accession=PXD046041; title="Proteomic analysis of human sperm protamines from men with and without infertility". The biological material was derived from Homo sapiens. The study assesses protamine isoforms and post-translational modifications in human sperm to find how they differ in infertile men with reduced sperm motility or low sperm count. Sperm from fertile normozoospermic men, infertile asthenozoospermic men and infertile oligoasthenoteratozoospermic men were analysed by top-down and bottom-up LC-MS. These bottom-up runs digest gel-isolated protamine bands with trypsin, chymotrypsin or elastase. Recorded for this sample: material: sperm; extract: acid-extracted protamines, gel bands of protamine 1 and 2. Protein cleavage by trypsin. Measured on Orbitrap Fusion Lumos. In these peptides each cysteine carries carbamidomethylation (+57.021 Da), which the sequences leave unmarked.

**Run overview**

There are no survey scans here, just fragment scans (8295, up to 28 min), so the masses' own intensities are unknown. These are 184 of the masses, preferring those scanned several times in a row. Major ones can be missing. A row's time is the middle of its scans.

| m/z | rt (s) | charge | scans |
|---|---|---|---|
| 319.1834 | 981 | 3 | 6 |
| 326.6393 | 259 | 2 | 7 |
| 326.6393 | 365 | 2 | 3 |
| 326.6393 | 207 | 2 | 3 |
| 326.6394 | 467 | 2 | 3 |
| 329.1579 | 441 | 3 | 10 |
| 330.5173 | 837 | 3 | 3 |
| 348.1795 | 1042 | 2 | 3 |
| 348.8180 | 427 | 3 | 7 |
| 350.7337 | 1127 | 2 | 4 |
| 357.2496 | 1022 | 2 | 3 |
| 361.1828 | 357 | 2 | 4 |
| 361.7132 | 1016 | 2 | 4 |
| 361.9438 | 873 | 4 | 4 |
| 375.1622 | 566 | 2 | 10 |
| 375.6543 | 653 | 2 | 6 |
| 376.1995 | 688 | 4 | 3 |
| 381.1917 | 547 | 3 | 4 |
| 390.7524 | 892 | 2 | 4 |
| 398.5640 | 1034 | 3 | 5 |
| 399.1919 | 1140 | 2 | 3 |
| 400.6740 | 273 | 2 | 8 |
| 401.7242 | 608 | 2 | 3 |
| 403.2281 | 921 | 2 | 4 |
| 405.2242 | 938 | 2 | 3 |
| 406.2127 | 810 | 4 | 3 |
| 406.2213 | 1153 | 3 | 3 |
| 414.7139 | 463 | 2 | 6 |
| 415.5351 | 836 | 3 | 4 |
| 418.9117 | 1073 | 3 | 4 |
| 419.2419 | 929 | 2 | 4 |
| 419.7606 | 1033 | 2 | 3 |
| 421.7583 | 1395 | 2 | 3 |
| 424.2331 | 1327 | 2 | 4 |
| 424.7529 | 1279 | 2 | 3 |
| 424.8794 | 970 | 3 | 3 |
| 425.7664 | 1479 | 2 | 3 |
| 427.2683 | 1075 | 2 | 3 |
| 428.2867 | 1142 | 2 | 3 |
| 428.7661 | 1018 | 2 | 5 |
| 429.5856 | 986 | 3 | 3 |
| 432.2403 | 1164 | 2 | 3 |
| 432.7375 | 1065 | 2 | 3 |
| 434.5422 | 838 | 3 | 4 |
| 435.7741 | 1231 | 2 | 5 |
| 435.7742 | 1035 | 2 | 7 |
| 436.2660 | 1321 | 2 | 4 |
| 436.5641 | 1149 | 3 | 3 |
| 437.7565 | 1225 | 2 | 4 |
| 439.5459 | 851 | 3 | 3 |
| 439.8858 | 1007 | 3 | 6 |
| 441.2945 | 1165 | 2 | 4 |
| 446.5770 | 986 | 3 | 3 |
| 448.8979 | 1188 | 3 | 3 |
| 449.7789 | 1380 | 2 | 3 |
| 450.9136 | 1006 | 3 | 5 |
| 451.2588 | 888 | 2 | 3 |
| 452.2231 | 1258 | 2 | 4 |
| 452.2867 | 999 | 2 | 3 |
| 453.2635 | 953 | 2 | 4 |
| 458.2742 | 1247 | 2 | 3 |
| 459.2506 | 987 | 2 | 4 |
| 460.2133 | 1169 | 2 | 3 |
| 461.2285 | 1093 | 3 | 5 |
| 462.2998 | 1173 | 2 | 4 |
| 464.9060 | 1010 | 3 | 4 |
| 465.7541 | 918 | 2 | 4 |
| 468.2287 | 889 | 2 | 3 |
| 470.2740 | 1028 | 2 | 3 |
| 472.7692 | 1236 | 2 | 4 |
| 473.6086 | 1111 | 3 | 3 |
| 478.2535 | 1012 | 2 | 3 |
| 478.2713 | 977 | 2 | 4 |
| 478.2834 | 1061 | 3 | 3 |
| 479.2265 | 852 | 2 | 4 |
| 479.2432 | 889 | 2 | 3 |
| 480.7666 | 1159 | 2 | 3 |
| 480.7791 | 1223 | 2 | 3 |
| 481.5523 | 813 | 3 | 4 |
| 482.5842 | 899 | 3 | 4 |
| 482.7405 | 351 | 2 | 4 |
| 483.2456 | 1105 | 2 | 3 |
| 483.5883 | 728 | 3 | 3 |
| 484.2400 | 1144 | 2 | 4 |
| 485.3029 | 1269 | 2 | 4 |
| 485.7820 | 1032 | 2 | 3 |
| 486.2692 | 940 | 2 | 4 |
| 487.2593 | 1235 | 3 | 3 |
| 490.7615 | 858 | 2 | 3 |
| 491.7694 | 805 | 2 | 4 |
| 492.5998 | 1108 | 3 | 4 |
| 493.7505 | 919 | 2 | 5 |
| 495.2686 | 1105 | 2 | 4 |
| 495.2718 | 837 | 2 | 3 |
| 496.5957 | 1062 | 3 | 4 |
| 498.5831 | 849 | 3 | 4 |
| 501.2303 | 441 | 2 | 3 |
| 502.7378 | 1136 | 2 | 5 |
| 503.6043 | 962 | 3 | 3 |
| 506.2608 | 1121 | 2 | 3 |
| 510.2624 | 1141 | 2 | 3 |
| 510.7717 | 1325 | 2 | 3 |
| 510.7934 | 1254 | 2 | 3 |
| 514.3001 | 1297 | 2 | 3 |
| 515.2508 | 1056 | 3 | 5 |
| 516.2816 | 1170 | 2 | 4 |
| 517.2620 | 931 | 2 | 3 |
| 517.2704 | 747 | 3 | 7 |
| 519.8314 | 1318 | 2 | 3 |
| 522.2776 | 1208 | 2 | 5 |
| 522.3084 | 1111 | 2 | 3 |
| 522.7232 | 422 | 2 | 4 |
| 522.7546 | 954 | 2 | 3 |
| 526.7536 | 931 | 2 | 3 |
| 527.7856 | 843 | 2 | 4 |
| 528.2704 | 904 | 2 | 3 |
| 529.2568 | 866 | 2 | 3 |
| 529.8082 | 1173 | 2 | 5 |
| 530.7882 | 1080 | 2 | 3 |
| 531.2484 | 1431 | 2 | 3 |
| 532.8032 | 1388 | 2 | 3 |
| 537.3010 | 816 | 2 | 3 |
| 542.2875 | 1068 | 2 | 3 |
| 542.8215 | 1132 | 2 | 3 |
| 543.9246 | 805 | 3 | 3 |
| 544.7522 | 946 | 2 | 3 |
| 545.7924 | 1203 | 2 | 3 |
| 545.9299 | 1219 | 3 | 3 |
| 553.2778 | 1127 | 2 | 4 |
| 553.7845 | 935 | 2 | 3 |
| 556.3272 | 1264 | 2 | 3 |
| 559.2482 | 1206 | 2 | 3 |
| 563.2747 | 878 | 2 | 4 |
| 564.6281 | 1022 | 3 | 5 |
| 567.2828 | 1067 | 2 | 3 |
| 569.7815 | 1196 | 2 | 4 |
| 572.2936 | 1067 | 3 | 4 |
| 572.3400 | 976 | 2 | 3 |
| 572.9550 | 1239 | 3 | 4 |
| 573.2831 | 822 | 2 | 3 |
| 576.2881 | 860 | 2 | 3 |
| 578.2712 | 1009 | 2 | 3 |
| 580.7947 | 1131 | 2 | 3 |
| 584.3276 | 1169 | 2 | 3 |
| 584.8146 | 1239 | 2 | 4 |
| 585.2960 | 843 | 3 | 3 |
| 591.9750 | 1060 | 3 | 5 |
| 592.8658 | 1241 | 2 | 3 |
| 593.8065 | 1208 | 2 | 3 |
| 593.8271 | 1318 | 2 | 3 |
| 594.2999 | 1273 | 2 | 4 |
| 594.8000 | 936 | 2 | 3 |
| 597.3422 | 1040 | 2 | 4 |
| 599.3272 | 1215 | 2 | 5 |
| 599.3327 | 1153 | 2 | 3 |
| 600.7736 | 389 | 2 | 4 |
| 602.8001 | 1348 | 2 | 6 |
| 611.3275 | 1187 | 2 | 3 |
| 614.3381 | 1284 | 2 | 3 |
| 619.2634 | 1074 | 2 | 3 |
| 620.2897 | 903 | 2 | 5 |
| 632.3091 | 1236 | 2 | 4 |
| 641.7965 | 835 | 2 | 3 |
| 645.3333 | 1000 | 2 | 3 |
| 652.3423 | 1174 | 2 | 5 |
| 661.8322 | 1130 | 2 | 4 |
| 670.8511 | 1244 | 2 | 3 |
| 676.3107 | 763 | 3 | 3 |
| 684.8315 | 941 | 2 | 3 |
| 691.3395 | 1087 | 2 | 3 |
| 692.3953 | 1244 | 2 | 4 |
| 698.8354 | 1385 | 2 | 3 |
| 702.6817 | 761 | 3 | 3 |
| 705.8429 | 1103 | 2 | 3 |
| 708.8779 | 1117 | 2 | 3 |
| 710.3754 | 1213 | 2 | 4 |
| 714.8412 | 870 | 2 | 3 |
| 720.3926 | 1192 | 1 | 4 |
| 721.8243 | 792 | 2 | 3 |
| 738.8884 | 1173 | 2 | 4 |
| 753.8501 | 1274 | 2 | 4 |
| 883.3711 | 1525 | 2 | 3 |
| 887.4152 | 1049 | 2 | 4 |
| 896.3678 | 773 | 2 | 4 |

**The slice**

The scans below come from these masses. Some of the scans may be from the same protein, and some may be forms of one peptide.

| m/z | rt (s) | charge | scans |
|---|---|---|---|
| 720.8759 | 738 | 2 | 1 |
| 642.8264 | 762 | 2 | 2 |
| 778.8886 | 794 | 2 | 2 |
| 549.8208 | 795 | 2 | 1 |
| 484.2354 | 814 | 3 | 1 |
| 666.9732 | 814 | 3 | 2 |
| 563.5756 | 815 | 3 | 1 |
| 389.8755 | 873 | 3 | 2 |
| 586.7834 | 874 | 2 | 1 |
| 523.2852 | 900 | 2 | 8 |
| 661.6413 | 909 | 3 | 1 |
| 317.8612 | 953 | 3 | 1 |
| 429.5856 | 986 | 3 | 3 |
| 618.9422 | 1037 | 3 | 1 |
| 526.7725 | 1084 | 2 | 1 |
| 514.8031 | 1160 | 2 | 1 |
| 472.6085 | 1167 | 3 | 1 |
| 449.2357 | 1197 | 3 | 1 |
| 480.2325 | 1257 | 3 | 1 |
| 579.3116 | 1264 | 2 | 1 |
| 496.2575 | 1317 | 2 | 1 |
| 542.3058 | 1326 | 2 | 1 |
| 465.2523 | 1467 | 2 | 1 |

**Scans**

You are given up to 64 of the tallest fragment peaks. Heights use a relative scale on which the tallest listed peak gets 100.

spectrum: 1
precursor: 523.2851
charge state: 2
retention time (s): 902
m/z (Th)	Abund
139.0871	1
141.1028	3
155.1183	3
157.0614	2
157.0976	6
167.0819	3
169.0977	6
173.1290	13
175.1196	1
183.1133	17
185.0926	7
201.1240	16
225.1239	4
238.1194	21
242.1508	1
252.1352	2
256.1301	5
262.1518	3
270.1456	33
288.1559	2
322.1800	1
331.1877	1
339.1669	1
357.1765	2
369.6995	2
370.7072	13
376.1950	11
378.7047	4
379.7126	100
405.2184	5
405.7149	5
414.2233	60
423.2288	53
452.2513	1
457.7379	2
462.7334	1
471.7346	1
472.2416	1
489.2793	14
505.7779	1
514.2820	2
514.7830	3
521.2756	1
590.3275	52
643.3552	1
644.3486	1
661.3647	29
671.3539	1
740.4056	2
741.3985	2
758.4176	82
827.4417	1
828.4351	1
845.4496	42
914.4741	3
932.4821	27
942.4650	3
First choice: LSSPATLNSR
ID confidence: 99%
Protein: Trypsin (P00761, Sus scrofa), a common contaminant
Peak annotations: 175.1196: y1, 262.1518: y2, 376.1950: y3, 489.2793: y4, 590.3275: y5, 661.3647: y6, 331.1877: y6++, 758.4176: y7, 379.7126: y7++, 845.4496: y8, 423.2288: y8++, 932.4821: y9, 201.1240: b2, 288.1559: b3, 643.3552: y6-H2O, 322.1800: y6-H2O++, 740.4056: y7-H2O, 741.3985: y7-NH3, 370.7072: y7-H2O++, 827.4417: y8-H2O, 414.2233: y8-H2O++, 914.4741: y9-H2O, 457.7379: y9-H2O++, 183.1133: b2-H2O, 270.1456: b3-H2O, 173.1290: a2, 514.2820: prec-H2O++, 141.1028: int(PA-CO), 157.0976: int(SP-CO), 167.0819: int(SP-H2O), 169.0977: int(PA), 185.0926: int(SP), 238.1194: int(SPA-H2O), 256.1301: int(SPA), 357.1765: int(SPAT), 514.7830: prec-H2O++ iso1

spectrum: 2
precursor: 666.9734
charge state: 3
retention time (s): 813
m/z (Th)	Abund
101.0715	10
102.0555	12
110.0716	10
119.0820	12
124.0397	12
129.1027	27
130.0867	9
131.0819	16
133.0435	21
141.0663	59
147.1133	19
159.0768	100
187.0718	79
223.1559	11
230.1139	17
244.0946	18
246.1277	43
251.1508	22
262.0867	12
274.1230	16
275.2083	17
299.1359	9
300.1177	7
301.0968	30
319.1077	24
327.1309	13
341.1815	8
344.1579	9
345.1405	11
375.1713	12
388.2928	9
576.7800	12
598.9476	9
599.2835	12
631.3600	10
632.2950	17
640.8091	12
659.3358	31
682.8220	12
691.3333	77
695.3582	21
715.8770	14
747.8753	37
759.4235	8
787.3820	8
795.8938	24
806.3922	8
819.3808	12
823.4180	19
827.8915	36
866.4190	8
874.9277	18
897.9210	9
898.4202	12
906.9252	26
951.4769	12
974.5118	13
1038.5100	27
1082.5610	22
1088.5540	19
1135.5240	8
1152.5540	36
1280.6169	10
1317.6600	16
First choice: GEGTCITQNSQQCM(ox)LKK
ID confidence: 99%
Protein: Acrosomal protein SP-10 (ACRV1, P26436)
Peak annotations: 147.1133: y1, 275.2083: y2, 388.2928: y3, 695.3582: y5, 823.4180: y6, 951.4769: y7, 1038.5100: y8, 1152.5540: y9, 576.7800: y9++, 1280.6169: y10, 640.8091: y10++, 691.3333: y11++, 747.8753: y12++, 827.8915: y13++, 906.9252: y15++, 187.0718: b2, 244.0946: b3, 345.1405: b4, 129.1027: y1-H2O, 130.0867: y1-NH3, 631.3600: y5-CH4SO, 759.4235: y6-CH4SO, 806.3922: y6-NH3, 974.5118: y8-CH4SO, 1088.5540: y9-CH4SO, 1135.5240: y9-NH3, 632.2950: y10-NH3++, 1317.6600: y11-CH4SO, 659.3358: y11-CH4SO++, 682.8220: y11-NH3++, 715.8770: y12-CH4SO++, 795.8938: y13-CH4SO++, 819.3808: y13-NH3++, 874.9277: y15-CH4SO++, 897.9210: y15-H2O++, 898.4202: y15-NH3++, 327.1309: b4-H2O, 159.0768: a2, 230.1139: int(TQ), 246.1277: int(CI-CO), 262.0867: int(TC), 274.1230: int(CI), 301.0968: int(GTC-H2O), 319.1077: int(GTC), 344.1579: int(TQN), 375.1713: int(TCI), 101.0715: imm Q, 102.0555: imm E, 133.0435: imm C(cam)

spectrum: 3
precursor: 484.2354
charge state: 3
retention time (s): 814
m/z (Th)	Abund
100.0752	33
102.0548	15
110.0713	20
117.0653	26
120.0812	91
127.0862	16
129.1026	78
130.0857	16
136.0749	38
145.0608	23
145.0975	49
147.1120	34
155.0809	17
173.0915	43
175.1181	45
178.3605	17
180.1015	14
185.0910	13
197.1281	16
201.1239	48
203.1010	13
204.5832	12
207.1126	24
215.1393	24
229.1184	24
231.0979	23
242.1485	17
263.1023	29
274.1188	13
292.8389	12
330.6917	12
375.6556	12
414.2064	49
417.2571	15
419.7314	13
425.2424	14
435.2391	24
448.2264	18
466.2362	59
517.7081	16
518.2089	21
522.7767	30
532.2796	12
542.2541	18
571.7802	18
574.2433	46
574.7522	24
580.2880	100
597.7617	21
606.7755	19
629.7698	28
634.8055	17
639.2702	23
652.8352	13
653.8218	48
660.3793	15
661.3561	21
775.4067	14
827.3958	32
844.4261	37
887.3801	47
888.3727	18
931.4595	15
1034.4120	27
First choice: not identified

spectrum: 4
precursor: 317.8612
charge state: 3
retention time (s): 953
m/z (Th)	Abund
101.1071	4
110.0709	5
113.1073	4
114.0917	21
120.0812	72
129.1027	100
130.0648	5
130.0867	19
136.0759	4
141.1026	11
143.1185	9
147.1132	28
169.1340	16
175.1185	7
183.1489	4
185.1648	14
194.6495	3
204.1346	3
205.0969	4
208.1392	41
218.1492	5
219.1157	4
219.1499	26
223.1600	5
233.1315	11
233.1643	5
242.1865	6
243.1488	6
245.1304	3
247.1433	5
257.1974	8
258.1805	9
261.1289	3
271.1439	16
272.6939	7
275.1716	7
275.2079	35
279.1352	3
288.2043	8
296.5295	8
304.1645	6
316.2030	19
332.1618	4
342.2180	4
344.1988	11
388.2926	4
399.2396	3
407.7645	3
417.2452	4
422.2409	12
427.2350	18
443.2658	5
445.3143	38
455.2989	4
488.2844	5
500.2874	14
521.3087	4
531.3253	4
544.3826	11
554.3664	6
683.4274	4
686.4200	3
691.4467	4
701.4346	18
First choice: M(ox)IFVGIKK
ID confidence: 99%
Protein: Cytochrome c (CYCS, P99999)
Peak annotations: 147.1132: y1, 275.2079: y2, 388.2926: y3, 194.6495: y3++, 445.3143: y4, 223.1600: y4++, 544.3826: y5, 272.6939: y5++, 691.4467: y6, 261.1289: b2, 129.1027: y1-H2O, 130.0867: y1-NH3, 257.1974: y2-H2O, 258.1805: y2-NH3, 344.1988: b3-CH4SO, 443.2658: b4-CH4SO, 500.2874: b5-CH4SO, 233.1315: a2, 296.5295: prec-CH4SO+++, 304.1645: int(FVG), 101.1071: imm K, 120.0812: imm F

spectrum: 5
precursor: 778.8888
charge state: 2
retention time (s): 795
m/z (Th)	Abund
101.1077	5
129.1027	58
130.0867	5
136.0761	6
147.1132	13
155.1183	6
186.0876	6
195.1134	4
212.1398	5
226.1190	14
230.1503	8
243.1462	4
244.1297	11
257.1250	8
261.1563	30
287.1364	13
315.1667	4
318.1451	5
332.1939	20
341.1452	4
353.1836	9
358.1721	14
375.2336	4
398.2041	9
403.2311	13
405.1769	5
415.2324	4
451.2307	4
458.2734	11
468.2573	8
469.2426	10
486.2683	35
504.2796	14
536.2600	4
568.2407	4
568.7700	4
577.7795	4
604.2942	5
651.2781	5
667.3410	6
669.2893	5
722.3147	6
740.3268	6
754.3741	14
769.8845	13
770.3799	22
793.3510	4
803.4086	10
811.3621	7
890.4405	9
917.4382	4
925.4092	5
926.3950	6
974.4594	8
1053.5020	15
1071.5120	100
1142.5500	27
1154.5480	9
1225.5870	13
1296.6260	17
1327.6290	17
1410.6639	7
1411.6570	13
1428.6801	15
First choice: KTGQAPGYSYTAANK
ID confidence: 99%
Protein: Cytochrome c (CYCS, P99999)
Peak annotations: 147.1132: y1, 261.1563: y2, 332.1939: y3, 403.2311: y4, 504.2796: y5, 667.3410: y6, 754.3741: y7, 917.4382: y8, 974.4594: y9, 1071.5120: y10, 536.2600: y10++, 1142.5500: y11, 1327.6290: y13, 1428.6801: y14, 230.1503: b2, 415.2324: b4, 486.2683: b5, 803.4086: b8, 890.4405: b9, 1053.5020: b10, 1154.5480: b11, 577.7795: b11++, 1225.5870: b12, 1296.6260: b13, 1410.6639: b14, 129.1027: y1-H2O, 130.0867: y1-NH3, 243.1462: y2-H2O, 244.1297: y2-NH3, 315.1667: y3-NH3, 1411.6570: y14-NH3, 212.1398: b2-H2O, 398.2041: b4-NH3, 468.2573: b5-H2O, 469.2426: b5-NH3, 568.7700: b11-H2O++, 604.2942: b12-H2O++, 101.1077: a1, 458.2734: a5, 769.8845: prec-H2O++, 770.3799: prec-NH3++, 186.0876: int(GQ), 226.1190: int(APG), 257.1250: int(GQA), 287.1364: int(TGQ), 318.1451: int(PGY), 358.1721: int(TGQA), 405.1769: int(PGYS), 568.2407: int(PGYSY), 669.2893: int(PGYSYT), 136.0761: imm Y

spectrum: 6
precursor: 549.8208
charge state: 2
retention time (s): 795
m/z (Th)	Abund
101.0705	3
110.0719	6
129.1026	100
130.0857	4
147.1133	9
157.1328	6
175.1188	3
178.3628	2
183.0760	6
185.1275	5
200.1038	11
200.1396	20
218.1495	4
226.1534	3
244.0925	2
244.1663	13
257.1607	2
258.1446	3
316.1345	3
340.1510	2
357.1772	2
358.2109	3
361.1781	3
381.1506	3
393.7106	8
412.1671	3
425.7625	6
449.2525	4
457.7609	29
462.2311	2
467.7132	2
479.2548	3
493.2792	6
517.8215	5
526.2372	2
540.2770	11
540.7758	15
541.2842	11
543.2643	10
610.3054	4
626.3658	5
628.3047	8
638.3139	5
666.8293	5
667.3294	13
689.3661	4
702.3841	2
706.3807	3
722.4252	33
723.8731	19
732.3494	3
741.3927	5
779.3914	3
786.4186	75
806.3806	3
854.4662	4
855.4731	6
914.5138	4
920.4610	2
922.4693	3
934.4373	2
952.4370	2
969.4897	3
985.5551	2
First choice: LAKPAM(ox)LNPK
ID confidence: 99%
Protein: Probable inactive serine protease 37 (PRSS37, A4D1T9)
Peak annotations: 147.1133: y1, 244.1663: y2, 358.2109: y3, 689.3661: y6, 786.4186: y7, 393.7106: y7++, 914.5138: y8, 457.7609: y8++, 985.5551: y9, 493.2792: y9++, 185.1275: b2, 855.4731: b8, 129.1026: y1-H2O, 130.0857: y1-NH3, 226.1534: y2-H2O, 722.4252: y7-CH4SO, 425.7625: y8-CH4SO++, 449.2525: y8-NH3++, 157.1328: a2, 517.8215: prec-CH4SO++, 316.1345: int(PAM(ox)), 543.2643: int(PAM(ox)LN)

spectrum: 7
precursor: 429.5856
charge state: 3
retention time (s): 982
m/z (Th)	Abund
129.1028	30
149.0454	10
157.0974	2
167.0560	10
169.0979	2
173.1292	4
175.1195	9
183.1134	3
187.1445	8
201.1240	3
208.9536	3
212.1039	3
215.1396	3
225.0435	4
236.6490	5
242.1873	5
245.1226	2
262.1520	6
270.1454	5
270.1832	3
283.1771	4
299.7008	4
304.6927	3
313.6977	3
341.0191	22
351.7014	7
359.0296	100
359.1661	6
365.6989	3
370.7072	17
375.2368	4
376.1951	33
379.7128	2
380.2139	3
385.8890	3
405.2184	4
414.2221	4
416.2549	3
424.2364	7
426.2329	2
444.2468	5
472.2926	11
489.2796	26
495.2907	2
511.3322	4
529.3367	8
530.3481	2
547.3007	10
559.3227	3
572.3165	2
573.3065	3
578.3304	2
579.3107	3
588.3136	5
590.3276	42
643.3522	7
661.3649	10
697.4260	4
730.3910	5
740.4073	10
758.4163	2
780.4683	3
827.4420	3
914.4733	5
Relative to scan 1, the neutral mass is about 241.18 Da heavier. Recurring here: scan 1's y1, y2, y3, y4, y5, y6, y7 and y7++. Shifted by that mass: that scan's b3 to 529.3367 (b5 here).
First choice: IKLSSPATLNSR
ID confidence: 99%
Protein: Trypsin (P00761, Sus scrofa), a common contaminant
Peak annotations: 175.1195: y1, 262.1520: y2, 376.1951: y3, 489.2796: y4, 590.3276: y5, 661.3649: y6, 758.4163: y7, 379.7128: y7++, 242.1873: b2, 529.3367: b5, 313.6977: b6++, 697.4260: b7, 245.1226: y2-NH3, 359.1661: y3-NH3, 572.3165: y5-H2O, 573.3065: y5-NH3, 643.3522: y6-H2O, 740.4073: y7-H2O, 370.7072: y7-H2O++, 827.4420: y8-H2O, 414.2221: y8-H2O++, 914.4733: y9-H2O, 578.3304: y11-H2O++, 304.6927: b6-H2O++, 780.4683: b8-H2O, 169.0979: int(PA), 173.1292: int(LS-CO), 183.1134: int(LS-H2O), 187.1445: int(TL-CO), 201.1240: int(LS), 215.1396: int(TL), 270.1454: int(PAT), 416.2549: int(KLSS)

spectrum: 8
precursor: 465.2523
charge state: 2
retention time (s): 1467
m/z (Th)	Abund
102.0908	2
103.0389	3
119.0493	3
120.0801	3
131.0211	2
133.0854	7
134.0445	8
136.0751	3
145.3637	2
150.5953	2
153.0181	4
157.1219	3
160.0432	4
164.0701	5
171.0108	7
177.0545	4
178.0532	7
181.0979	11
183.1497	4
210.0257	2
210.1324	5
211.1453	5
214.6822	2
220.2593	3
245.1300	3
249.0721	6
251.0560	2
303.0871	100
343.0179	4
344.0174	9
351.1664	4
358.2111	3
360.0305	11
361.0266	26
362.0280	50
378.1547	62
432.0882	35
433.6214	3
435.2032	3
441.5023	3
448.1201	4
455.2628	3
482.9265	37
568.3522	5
First choice: LPFPIIDD
ID confidence: 80%
Protein: Peroxiredoxin-6 (PRDX6, P30041), if the peptide is right
Peak annotations: 134.0445: y1, 249.0721: y2, 211.1453: b2, 358.2111: b3, 455.2628: b4, 568.3522: b5, 183.1497: a2, 120.0801: imm F

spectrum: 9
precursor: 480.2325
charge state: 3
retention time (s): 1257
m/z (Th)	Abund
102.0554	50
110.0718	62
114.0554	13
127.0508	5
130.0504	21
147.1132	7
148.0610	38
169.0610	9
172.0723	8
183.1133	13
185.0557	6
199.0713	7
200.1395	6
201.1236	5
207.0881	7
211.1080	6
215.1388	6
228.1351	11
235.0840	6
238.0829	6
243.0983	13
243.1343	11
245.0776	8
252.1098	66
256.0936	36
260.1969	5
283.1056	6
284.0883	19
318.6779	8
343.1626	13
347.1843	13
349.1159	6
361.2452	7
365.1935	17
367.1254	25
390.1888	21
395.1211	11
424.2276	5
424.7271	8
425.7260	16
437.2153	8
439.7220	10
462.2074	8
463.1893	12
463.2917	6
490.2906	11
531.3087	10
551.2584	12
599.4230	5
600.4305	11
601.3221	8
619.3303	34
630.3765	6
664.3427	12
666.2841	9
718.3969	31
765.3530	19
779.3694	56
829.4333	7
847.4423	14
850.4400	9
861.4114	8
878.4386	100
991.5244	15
First choice: LGEHNIDVLEGNE
ID confidence: 99%
Protein: Trypsin (P00761, Sus scrofa), a common contaminant
Peak annotations: 148.0610: y1, 437.2153: b4, 551.2584: b5, 664.3427: b6, 779.3694: b7, 390.1888: b7++, 878.4386: b8, 439.7220: b8++, 991.5244: b9, 130.0504: y1-H2O, 245.0776: y2-NH3, 861.4114: b8-NH3, 850.4400: a8, 343.1626: int(NID), 365.1935: int(HNI), 102.0554: imm E, 110.0718: imm H

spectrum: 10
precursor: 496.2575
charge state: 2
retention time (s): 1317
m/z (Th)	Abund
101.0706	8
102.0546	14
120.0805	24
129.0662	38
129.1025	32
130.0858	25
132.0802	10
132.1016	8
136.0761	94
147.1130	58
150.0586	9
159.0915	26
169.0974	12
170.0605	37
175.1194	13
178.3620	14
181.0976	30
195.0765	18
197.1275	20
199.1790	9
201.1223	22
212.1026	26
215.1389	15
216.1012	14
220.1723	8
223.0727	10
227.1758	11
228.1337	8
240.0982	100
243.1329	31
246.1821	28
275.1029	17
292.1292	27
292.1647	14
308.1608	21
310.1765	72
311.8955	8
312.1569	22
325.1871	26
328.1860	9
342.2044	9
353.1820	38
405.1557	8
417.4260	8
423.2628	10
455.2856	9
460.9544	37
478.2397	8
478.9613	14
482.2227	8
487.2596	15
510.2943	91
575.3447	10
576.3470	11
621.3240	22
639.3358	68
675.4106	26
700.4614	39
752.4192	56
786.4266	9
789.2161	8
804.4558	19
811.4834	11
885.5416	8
First choice: (pyro)-QQLESLYK
ID confidence: 99%
Protein: Uncharacterized protein C19orf18 (C19orf18, Q8NEA5)
Peak annotations: 147.1130: y1, 310.1765: y2, 423.2628: y3, 510.2943: y4, 639.3358: y5, 752.4192: y6, 240.0982: b2, 353.1820: b3, 482.2227: b4, 129.1025: y1-H2O, 130.0858: y1-NH3, 292.1647: y2-H2O, 621.3240: y5-H2O, 223.0727: b2-NH3, 212.1026: a2, 325.1871: a3, 201.1223: int(SL), 215.1389: int(LE-CO), 243.1329: int(LE), 101.0706: imm Q, 102.0546: imm E, 136.0761: imm Y

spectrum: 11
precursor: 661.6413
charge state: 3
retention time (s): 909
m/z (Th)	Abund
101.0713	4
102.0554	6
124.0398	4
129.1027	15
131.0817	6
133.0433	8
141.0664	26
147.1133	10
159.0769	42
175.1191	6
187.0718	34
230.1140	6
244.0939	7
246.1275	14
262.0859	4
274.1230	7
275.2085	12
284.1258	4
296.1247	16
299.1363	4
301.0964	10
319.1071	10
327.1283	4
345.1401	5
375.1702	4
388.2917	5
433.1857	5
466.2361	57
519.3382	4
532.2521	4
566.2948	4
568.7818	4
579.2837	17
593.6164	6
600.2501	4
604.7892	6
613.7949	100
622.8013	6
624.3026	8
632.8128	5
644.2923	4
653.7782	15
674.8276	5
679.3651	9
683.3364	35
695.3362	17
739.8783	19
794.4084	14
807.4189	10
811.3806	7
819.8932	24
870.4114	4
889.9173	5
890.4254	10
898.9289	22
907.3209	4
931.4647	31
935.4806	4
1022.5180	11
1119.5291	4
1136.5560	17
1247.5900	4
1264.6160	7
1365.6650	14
Against scan 2, this peptide measures about 16.00 Da lighter. Shared peaks include scan 2's b2, b3, b4, y1, y2 and y3. Moved by the same mass: scan 2's y5 to 679.3651, y6 to 807.4189, y7 to 935.4806, y8 to 1022.5180, y9 to 1136.5560.
First choice: GEGTCITQNSQQCMLKK
ID confidence: 99%
Protein: Acrosomal protein SP-10 (ACRV1, P26436)
Peak annotations: 147.1133: y1, 275.2085: y2, 388.2917: y3, 519.3382: y4, 679.3651: y5, 807.4189: y6, 935.4806: y7, 1022.5180: y8, 1136.5560: y9, 568.7818: y9++, 1264.6160: y10, 632.8128: y10++, 1365.6650: y11, 683.3364: y11++, 739.8783: y12++, 819.8932: y13++, 870.4114: y14++, 898.9289: y15++, 187.0718: b2, 244.0939: b3, 345.1401: b4, 129.1027: y1-H2O, 1119.5291: y9-NH3, 1247.5900: y10-NH3, 624.3026: y10-NH3++, 674.8276: y11-NH3++, 811.3806: y13-NH3++, 889.9173: y15-H2O++, 327.1283: b4-H2O, 600.2501: b6-H2O, 159.0769: a2, 230.1140: int(TQ), 246.1275: int(CI-CO), 262.0859: int(TC), 274.1230: int(CI), 301.0964: int(GTC-H2O), 319.1071: int(GTC), 375.1702: int(TCI), 101.0713: imm Q, 102.0554: imm E, 133.0433: imm C(cam), 890.4254: y15-H2O++ iso1

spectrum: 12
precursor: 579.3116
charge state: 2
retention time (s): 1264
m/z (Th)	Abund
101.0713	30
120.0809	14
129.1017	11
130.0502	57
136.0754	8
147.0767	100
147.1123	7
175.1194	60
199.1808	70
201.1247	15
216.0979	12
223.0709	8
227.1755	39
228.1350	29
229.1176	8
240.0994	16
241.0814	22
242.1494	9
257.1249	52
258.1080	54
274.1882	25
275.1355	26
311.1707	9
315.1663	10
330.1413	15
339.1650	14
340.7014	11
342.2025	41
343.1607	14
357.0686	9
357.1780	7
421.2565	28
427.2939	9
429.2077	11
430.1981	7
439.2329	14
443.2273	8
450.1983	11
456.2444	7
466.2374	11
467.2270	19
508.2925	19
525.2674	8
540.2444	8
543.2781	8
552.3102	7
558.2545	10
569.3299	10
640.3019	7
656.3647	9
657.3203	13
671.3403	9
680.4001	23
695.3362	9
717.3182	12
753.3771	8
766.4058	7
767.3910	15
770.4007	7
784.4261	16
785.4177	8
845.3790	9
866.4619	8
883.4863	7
First choice: ILDINSQVQQ
ID confidence: 99%
Protein: Sperm equatorial segment protein 1 (SPESP1, Q6UW49)
Peak annotations: 147.0767: y1, 275.1355: y2, 227.1755: b2, 342.2025: b3, 569.3299: b5, 656.3647: b6, 784.4261: b7, 883.4863: b8, 130.0502: y1-NH3, 257.1249: y2-H2O, 258.1080: y2-NH3, 357.1780: y3-NH3, 766.4058: b7-H2O, 767.3910: b7-NH3, 866.4619: b8-NH3, 199.1808: a2, 201.1247: int(LD-CO), 216.0979: int(SQ), 228.1350: int(IN), 229.1176: int(LD), 315.1663: int(INS), 330.1413: int(NSQ), 343.1607: int(DIN), 429.2077: int(NSQV), 443.2273: int(INSQ), 456.2444: int(LDIN), 101.0713: imm Q

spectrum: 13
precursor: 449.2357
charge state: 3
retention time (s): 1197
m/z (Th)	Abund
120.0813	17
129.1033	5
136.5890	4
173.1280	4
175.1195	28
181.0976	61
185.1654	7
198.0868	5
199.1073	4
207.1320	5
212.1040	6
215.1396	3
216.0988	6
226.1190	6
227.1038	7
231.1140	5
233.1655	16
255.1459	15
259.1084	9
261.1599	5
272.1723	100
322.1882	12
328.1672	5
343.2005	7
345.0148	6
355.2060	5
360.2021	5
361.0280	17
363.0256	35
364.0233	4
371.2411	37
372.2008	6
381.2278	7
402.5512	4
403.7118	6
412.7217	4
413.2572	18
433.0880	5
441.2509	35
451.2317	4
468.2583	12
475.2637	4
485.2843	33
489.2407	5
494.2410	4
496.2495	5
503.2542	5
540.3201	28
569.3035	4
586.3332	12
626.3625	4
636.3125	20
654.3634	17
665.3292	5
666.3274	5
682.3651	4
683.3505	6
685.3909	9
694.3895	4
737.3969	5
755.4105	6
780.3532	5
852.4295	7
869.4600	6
First choice: (ac)-PM(ox)FIVNTNVPR
ID confidence: 99%
Protein: Macrophage migration inhibitory factor (MIF, P14174)
Peak annotations: 175.1195: y1, 272.1723: y2, 136.5890: y2++, 371.2411: y3, 485.2843: y4, 586.3332: y5, 255.1459: y2-NH3, 468.2583: y4-NH3, 569.3035: y5-NH3, 682.3651: y6-H2O, 683.3505: y6-NH3, 259.1084: a2, 120.0813: imm F

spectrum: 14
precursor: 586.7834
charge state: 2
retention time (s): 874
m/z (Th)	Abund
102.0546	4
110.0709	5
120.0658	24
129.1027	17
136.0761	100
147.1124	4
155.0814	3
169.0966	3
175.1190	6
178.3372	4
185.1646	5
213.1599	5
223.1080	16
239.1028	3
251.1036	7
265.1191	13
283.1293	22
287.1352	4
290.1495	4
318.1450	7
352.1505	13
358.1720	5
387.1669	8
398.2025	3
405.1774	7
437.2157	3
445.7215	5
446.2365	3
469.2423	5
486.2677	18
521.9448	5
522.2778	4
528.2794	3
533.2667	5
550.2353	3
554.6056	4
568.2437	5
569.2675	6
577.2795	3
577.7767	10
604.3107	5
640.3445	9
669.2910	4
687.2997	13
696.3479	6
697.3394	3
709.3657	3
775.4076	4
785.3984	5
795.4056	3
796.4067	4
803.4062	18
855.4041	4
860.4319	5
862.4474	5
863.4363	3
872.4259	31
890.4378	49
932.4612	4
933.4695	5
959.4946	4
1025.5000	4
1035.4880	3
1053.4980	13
Against scan 5, the neutral mass is about 384.21 Da lighter. Recurring here: scan 5's b5, b8, b9 and b10. Moved by the same mass: scan 5's y5 to 120.0658 (y1 here), y6 to 283.1293 (y2 here), y10 to 687.2997 (y6 here).
First choice: KTGQAPGYSYT
ID confidence: 99%
Protein: Cytochrome c (CYCS, P99999)
Peak annotations: 120.0658: y1, 283.1293: y2, 687.2997: y6, 486.2677: b5, 640.3445: b7, 803.4062: b8, 890.4378: b9, 445.7215: b9++, 1053.4980: b10, 102.0546: y1-H2O, 265.1191: y2-H2O, 352.1505: y3-H2O, 669.2910: y6-H2O, 398.2025: b4-NH3, 469.2423: b5-NH3, 785.3984: b8-H2O, 872.4259: b9-H2O, 1035.4880: b10-H2O, 775.4076: a8, 862.4474: a9, 1025.5000: a10, 577.7767: prec-H2O++, 155.0814: int(PG), 169.0966: int(AP), 223.1080: int(YS-CO), 251.1036: int(YS), 287.1352: int(TGQ), 318.1450: int(PGY), 358.1720: int(TGQA), 405.1774: int(PGYS), 568.2437: int(PGYSY), 136.0761: imm Y

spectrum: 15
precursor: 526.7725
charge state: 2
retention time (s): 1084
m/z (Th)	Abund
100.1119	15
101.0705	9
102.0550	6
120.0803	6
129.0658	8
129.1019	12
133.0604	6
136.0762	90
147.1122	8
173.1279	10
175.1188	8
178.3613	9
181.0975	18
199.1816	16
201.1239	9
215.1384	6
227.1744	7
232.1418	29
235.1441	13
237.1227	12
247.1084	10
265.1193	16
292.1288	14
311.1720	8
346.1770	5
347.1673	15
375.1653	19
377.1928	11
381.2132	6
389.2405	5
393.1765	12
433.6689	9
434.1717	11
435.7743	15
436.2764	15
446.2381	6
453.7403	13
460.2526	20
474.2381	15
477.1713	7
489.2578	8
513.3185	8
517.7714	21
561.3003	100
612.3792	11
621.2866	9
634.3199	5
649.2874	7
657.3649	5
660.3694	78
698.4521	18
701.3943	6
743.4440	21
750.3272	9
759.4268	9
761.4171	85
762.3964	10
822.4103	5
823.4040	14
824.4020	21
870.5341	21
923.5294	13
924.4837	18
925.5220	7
First choice: GAYTVTLDGR
ID confidence: 99%
Protein: Flavin reductase (NADPH) (BLVRB, P30043)
Peak annotations: 175.1188: y1, 232.1418: y2, 347.1673: y3, 460.2526: y4, 561.3003: y5, 660.3694: y6, 761.4171: y7, 381.2132: y7++, 924.4837: y8, 129.0658: b2, 292.1288: b3, 393.1765: b4, 453.7403: y8-H2O++, 489.2578: y9-H2O++, 375.1653: b4-H2O, 474.2381: b5-H2O, 101.0705: a2, 517.7714: prec-H2O++, 173.1279: int(TV-CO), 201.1239: int(TV), 215.1384: int(TL), 237.1227: int(YT-CO), 247.1084: int(YT-H2O), 265.1193: int(YT), 136.0762: imm Y

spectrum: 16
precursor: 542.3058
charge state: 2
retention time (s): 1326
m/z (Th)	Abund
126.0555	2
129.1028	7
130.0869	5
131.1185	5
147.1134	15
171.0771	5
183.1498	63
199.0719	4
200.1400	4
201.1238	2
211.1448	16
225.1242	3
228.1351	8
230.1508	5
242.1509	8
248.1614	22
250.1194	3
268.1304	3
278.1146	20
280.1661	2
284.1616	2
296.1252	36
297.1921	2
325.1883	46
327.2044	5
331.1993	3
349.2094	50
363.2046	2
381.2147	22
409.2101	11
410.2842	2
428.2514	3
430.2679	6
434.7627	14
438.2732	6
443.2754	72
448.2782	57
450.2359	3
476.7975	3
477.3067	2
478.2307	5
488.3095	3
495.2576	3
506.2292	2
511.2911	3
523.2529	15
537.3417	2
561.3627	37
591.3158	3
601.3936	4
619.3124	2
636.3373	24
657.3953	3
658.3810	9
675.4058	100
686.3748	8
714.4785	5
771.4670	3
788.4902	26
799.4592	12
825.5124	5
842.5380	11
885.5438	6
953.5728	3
First choice: (pyro)-QSPINIVTTK
ID confidence: 99%
Protein: Carbonic anhydrase 4 (CA4, P22748)
Peak annotations: 147.1134: y1, 248.1614: y2, 349.2094: y3, 448.2782: y4, 561.3627: y5, 675.4058: y6, 788.4902: y7, 885.5438: y8, 443.2754: y8++, 199.0719: b2, 296.1252: b3, 409.2101: b4, 523.2529: b5, 636.3373: b6, 129.1028: y1-H2O, 130.0869: y1-NH3, 230.1508: y2-H2O, 331.1993: y3-H2O, 430.2679: y4-H2O, 657.3953: y6-H2O, 658.3810: y6-NH3, 771.4670: y7-NH3, 434.7627: y8-NH3++, 278.1146: b3-H2O, 506.2292: b5-NH3, 619.3124: b6-NH3, 171.0771: a2, 268.1304: a3, 381.2147: a4, 495.2576: a5, 183.1498: int(PI-CO), 200.1400: int(IN-CO), 201.1238: int(VT), 211.1448: int(PI), 228.1351: int(IN), 325.1883: int(PIN), 327.2044: int(NIV), 428.2514: int(NIVT), 438.2732: int(PINI), 537.3417: int(PINIV)
Likely co-fragmented peptide: LQQLIEVLK, charge 2, m/z 542.34; its peaks: 242.1509: b2, 488.3095: y4, 601.3936: y5, 714.4785: y6, 842.5380: y7

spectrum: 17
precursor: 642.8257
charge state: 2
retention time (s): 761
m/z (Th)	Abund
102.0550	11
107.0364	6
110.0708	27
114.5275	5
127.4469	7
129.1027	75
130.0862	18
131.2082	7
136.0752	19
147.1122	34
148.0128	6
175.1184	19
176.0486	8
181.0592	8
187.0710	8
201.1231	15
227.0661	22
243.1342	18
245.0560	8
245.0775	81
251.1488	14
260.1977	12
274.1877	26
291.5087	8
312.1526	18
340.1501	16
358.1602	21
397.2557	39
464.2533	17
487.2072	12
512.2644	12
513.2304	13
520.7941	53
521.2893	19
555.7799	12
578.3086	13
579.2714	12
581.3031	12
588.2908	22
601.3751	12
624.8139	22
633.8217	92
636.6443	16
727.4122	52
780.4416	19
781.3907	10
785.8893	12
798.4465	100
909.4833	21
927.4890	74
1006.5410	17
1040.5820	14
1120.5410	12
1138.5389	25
First choice: EDIEASKDHLK
ID confidence: 99%
Protein: Sperm equatorial segment protein 1 (SPESP1, Q6UW49)
Peak annotations: 147.1122: y1, 260.1977: y2, 397.2557: y3, 727.4122: y6, 798.4465: y7, 927.4890: y8, 464.2533: y8++, 1040.5820: y9, 520.7941: y9++, 578.3086: y10++, 245.0775: b2, 358.1602: b3, 487.2072: b4, 513.2304: b9++, 1138.5389: b10, 129.1027: y1-H2O, 130.0862: y1-NH3, 780.4416: y7-H2O, 909.4833: y8-H2O, 227.0661: b2-H2O, 340.1501: b3-H2O, 1120.5410: b10-H2O, 102.0550: a1, 633.8217: prec-H2O++, 243.1342: int(IE), 251.1488: int(HL), 110.0708: imm H

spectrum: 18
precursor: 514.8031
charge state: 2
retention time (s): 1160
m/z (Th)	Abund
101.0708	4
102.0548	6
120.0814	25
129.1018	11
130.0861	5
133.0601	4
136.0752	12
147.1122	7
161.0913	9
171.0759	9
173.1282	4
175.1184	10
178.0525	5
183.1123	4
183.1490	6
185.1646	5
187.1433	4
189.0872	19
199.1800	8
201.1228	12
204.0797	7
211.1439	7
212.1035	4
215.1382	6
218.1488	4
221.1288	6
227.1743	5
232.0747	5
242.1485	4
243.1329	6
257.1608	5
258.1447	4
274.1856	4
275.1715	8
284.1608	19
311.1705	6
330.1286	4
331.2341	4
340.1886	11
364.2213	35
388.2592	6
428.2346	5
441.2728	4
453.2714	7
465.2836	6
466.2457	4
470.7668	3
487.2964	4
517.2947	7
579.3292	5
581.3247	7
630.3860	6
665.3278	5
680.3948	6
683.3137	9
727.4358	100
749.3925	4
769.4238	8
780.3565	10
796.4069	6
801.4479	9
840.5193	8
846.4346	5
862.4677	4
First choice: TSIPLEIQK
ID confidence: 99%
Protein: F-box/WD repeat-containing protein 10 (FBXW10, Q5XX13)
Peak annotations: 147.1122: y1, 275.1715: y2, 388.2592: y3, 517.2947: y4, 630.3860: y5, 727.4358: y6, 364.2213: y6++, 840.5193: y7, 189.0872: b2, 129.1018: y1-H2O, 130.0861: y1-NH3, 257.1608: y2-H2O, 258.1447: y2-NH3, 171.0759: b2-H2O, 284.1608: b3-H2O, 161.0913: a2, 173.1282: int(SI-CO), 183.1123: int(SI-H2O), 183.1490: int(IP-CO), 201.1228: int(SI), 211.1439: int(IP), 215.1382: int(LE-CO), 242.1485: int(IQ), 243.1329: int(LE), 340.1886: int(PLE), 453.2714: int(IPLE), 101.0708: imm Q, 102.0548: imm E

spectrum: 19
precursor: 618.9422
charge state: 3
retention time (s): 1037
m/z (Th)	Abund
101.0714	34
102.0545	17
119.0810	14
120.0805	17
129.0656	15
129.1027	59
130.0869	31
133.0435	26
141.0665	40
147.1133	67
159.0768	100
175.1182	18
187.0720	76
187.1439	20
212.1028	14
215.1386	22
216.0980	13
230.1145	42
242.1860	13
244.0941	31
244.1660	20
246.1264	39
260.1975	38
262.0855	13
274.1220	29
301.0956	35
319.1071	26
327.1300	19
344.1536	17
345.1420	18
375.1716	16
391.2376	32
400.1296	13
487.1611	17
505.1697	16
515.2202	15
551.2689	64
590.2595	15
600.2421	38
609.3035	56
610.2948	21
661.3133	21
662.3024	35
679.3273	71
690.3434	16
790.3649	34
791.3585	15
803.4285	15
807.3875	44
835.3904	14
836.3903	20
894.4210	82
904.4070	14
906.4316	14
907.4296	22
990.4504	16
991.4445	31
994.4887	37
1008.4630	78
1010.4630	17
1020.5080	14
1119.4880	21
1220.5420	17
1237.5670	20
Compared with scan 11, the neutral mass is about 128.10 Da lighter. The peaks in common include scan 11's b2, b3, b4 and y1. Shifted by that mass: that scan's y3 to 260.1975 (y2 here), y4 to 391.2376 (y3 here), y5 to 551.2689 (y4 here), y6 to 679.3273 (y5 here), y7 to 807.3875 (y6 here).
First choice: GEGTCITQNSQQCMLK
ID confidence: 99%
Protein: Acrosomal protein SP-10 (ACRV1, P26436)
Peak annotations: 147.1133: y1, 260.1975: y2, 391.2376: y3, 551.2689: y4, 679.3273: y5, 807.3875: y6, 894.4210: y7, 1008.4630: y8, 1237.5670: y10, 187.0720: b2, 244.0941: b3, 345.1420: b4, 505.1697: b5, 129.1027: y1-H2O, 130.0869: y1-NH3, 242.1860: y2-H2O, 662.3024: y5-NH3, 790.3649: y6-NH3, 990.4504: y8-H2O, 991.4445: y8-NH3, 1119.4880: y9-NH3, 1220.5420: y10-NH3, 327.1300: b4-H2O, 487.1611: b5-H2O, 600.2421: b6-H2O, 159.0768: a2, 216.0980: a3, 187.1439: int(IT-CO), 212.1028: int(TQ-H2O), 215.1386: int(IT), 230.1145: int(TQ), 246.1264: int(CI-CO), 262.0855: int(TC), 274.1220: int(CI), 301.0956: int(GTC-H2O), 319.1071: int(GTC), 375.1716: int(TCI), 101.0714: imm Q, 102.0545: imm E, 133.0435: imm C(cam)

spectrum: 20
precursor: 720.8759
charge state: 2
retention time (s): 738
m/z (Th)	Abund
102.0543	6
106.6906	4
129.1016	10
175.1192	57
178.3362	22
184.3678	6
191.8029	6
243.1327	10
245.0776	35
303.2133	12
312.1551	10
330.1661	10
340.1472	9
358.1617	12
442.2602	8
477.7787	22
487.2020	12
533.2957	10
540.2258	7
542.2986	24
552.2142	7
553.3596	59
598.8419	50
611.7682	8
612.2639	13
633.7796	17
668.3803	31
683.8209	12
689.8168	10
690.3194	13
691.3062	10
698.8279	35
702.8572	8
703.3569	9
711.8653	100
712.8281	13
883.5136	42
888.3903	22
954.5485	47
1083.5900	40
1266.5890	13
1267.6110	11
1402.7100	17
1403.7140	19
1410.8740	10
Against scan 17, this peptide measures about 156.10 Da heavier. Recurring here: that scan's b2, b3 and b4. Moved by the same mass: that scan's y1 to 303.2133 (y2 here), y3 to 553.3596 (y4 here), y6 to 883.5136 (y7 here), y7 to 954.5485 (y8 here), y8 to 1083.5900 (y9 here).
First choice: EDIEASKDHLKR
ID confidence: 99%
Protein: Sperm equatorial segment protein 1 (SPESP1, Q6UW49)
Peak annotations: 175.1192: y1, 303.2133: y2, 553.3596: y4, 668.3803: y5, 883.5136: y7, 442.2602: y7++, 954.5485: y8, 477.7787: y8++, 1083.5900: y9, 542.2986: y9++, 598.8419: y10++, 245.0776: b2, 358.1617: b3, 487.2020: b4, 888.3903: b8, 533.2957: y9-H2O++, 340.1472: b3-H2O, 540.2258: b5-H2O, 102.0543: a1, 330.1661: a3, 711.8653: prec-H2O++, 243.1327: int(IE)

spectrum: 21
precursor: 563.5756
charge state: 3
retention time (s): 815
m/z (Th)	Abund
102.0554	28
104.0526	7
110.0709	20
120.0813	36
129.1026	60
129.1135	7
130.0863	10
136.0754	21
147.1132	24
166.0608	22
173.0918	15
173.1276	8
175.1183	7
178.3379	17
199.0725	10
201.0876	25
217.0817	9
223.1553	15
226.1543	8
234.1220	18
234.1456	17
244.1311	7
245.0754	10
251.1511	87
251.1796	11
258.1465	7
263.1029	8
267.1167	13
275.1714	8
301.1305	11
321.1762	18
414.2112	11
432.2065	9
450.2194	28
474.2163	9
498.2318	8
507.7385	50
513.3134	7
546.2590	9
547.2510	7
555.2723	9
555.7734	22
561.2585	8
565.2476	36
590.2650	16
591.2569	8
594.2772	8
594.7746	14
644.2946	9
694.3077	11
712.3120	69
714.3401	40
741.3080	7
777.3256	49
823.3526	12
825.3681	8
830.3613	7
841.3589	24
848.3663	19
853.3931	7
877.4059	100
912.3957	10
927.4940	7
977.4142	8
First choice: KDTESTDAEFDESSK
ID confidence: 99%
Protein: Cylicin-1 (CYLC1, P35663)
Peak annotations: 147.1132: y1, 234.1456: y2, 321.1762: y3, 450.2194: y4, 565.2476: y5, 712.3120: y6, 841.3589: y7, 912.3957: y8, 244.1311: b2, 173.0918: b3++, 474.2163: b4, 561.2585: b5, 777.3256: b7, 848.3663: b8, 977.4142: b9, 129.1026: y1-H2O, 130.0863: y1-NH3, 432.2065: y4-H2O, 694.3077: y6-H2O, 823.3526: y7-H2O, 644.2946: b6-H2O, 830.3613: b8-H2O, 102.0554: imm E, 120.0813: imm F

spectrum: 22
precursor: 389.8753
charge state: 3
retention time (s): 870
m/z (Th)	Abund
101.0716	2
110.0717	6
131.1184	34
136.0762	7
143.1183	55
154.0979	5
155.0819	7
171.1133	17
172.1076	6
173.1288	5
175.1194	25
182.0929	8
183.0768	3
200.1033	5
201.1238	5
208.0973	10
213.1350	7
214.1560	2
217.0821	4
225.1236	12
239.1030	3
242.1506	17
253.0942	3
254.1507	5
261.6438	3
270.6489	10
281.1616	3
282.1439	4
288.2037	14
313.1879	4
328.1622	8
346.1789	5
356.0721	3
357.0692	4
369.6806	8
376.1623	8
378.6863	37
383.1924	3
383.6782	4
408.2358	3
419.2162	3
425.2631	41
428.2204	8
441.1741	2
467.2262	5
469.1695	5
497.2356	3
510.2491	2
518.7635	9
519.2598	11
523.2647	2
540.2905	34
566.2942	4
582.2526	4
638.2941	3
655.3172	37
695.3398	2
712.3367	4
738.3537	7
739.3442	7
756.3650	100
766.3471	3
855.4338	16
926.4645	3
First choice: LQAVTDDHIR
ID confidence: 99%
Protein: Flavin reductase (NADPH) (BLVRB, P30043)
Peak annotations: 175.1194: y1, 288.2037: y2, 425.2631: y3, 213.1350: y3++, 540.2905: y4, 270.6489: y4++, 655.3172: y5, 328.1622: y5++, 756.3650: y6, 378.6863: y6++, 855.4338: y7, 428.2204: y7++, 926.4645: y8, 242.1506: b2, 313.1879: b3, 408.2358: y3-NH3, 523.2647: y4-NH3, 261.6438: y4-H2O++, 638.2941: y5-NH3, 738.3537: y6-H2O, 739.3442: y6-NH3, 369.6806: y6-H2O++, 419.2162: y7-H2O++, 518.7635: y9-H2O++, 519.2598: y9-NH3++, 225.1236: b2-NH3, 214.1560: a2, 143.1183: int(AV-CO), 171.1133: int(AV), 172.1076: int(QA-CO), 173.1288: int(VT-CO), 200.1033: int(QA), 201.1238: int(VT), 217.0821: int(TD), 253.0942: int(DH), 469.1695: int(TDDH), 101.0716: imm Q, 110.0717: imm H

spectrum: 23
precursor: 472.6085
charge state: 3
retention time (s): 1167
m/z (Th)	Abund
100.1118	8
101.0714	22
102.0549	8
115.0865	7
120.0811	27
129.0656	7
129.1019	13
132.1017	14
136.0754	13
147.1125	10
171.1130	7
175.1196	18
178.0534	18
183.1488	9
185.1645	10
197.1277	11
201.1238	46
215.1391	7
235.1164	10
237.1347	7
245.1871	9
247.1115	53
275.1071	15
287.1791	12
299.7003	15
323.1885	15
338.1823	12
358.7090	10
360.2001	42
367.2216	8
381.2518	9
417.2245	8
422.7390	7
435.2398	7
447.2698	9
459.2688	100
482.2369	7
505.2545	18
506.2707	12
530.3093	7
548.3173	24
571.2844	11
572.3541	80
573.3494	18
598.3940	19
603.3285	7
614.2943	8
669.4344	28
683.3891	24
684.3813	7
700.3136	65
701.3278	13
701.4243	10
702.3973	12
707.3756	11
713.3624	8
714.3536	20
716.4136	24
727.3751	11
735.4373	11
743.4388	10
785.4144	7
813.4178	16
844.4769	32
First choice: LPHVTPAQIVNAR
ID confidence: 99%
Protein: Radial spoke head protein 6 homolog A (RSPH6A, Q9H0K4)
Peak annotations: 175.1196: y1, 360.2001: y3, 459.2688: y4, 572.3541: y5, 447.2698: b4, 548.3173: b5, 323.1885: b6++, 716.4136: b7, 358.7090: b7++, 844.4769: b8, 422.7390: b8++, 683.3891: y6-NH3, 530.3093: b5-H2O, 183.1488: a2, 338.1823: int(HVT), 435.2398: int(PHVT), 603.3285: int(PHVTPA), 101.0714: imm Q

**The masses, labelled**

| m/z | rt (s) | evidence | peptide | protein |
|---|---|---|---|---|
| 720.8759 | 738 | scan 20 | EDIEASKDHLKR | SPESP1 |
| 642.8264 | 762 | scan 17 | EDIEASKDHLK | SPESP1 |
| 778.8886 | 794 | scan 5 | KTGQAPGYSYTAANK | CYCS |
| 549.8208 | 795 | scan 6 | LAKPAM(ox)LNPK | PRSS37 |
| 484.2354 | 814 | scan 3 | unlabelled | - |
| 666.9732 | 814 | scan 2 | GEGTCITQNSQQCM(ox)LKK | ACRV1 |
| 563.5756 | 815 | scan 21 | KDTESTDAEFDESSK | CYLC1 |
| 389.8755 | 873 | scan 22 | LQAVTDDHIR | BLVRB |
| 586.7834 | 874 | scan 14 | KTGQAPGYSYT | CYCS |
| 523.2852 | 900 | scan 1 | LSSPATLNSR | Trypsin (P00761) of Sus scrofa, a contaminant |
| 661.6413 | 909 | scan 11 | GEGTCITQNSQQCMLKK | ACRV1 |
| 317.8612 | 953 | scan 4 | M(ox)IFVGIKK | CYCS |
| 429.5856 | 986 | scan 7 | IKLSSPATLNSR | Trypsin (P00761) of Sus scrofa, a contaminant |
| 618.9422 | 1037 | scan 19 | GEGTCITQNSQQCMLK | ACRV1 |
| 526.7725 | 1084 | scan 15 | GAYTVTLDGR | BLVRB |
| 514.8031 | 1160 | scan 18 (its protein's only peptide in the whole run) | TSIPLEIQK | FBXW10 (rests on one peptide) |
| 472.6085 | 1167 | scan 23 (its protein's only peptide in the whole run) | LPHVTPAQIVNAR | RSPH6A (rests on one peptide) |
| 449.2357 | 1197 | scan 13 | (ac)-PM(ox)FIVNTNVPR | MIF |
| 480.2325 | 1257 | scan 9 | LGEHNIDVLEGNE | Trypsin (P00761) of Sus scrofa, a contaminant |
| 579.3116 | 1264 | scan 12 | ILDINSQVQQ | SPESP1 |
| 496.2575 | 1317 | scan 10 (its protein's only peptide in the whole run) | (pyro)-QQLESLYK | C19orf18 (rests on one peptide) |
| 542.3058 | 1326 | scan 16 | (pyro)-QSPINIVTTK | CA4 |
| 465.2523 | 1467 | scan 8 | LPFPIIDD (uncertain) | PRDX6, if the peptide is right |

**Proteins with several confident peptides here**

- Scans 1, 7 and 9: 3 peptides of Trypsin (P00761, Sus scrofa), a common contaminant. These scans cover residues 58-70 and 96-107 of its 231 residues.
- Scans 2, 11 and 19: 2 peptides of Acrosomal protein SP-10 (ACRV1, P26436). These scans cover residues 205-221 of its 265 residues.
- Scans 4, 5 and 14: 3 peptides of Cytochrome c (CYCS, P99999). These scans cover residues 40-54 and 81-88 of its 105 residues.
- Scans 12, 17 and 20: 3 peptides of Sperm equatorial segment protein 1 (SPESP1, Q6UW49). These scans cover residues 230-239 and 252-263 of its 350 residues.
- Scans 15 and 22: 2 peptides of Flavin reductase (NADPH) (BLVRB, P30043). These scans cover residues 125-134 and 161-170 of its 206 residues.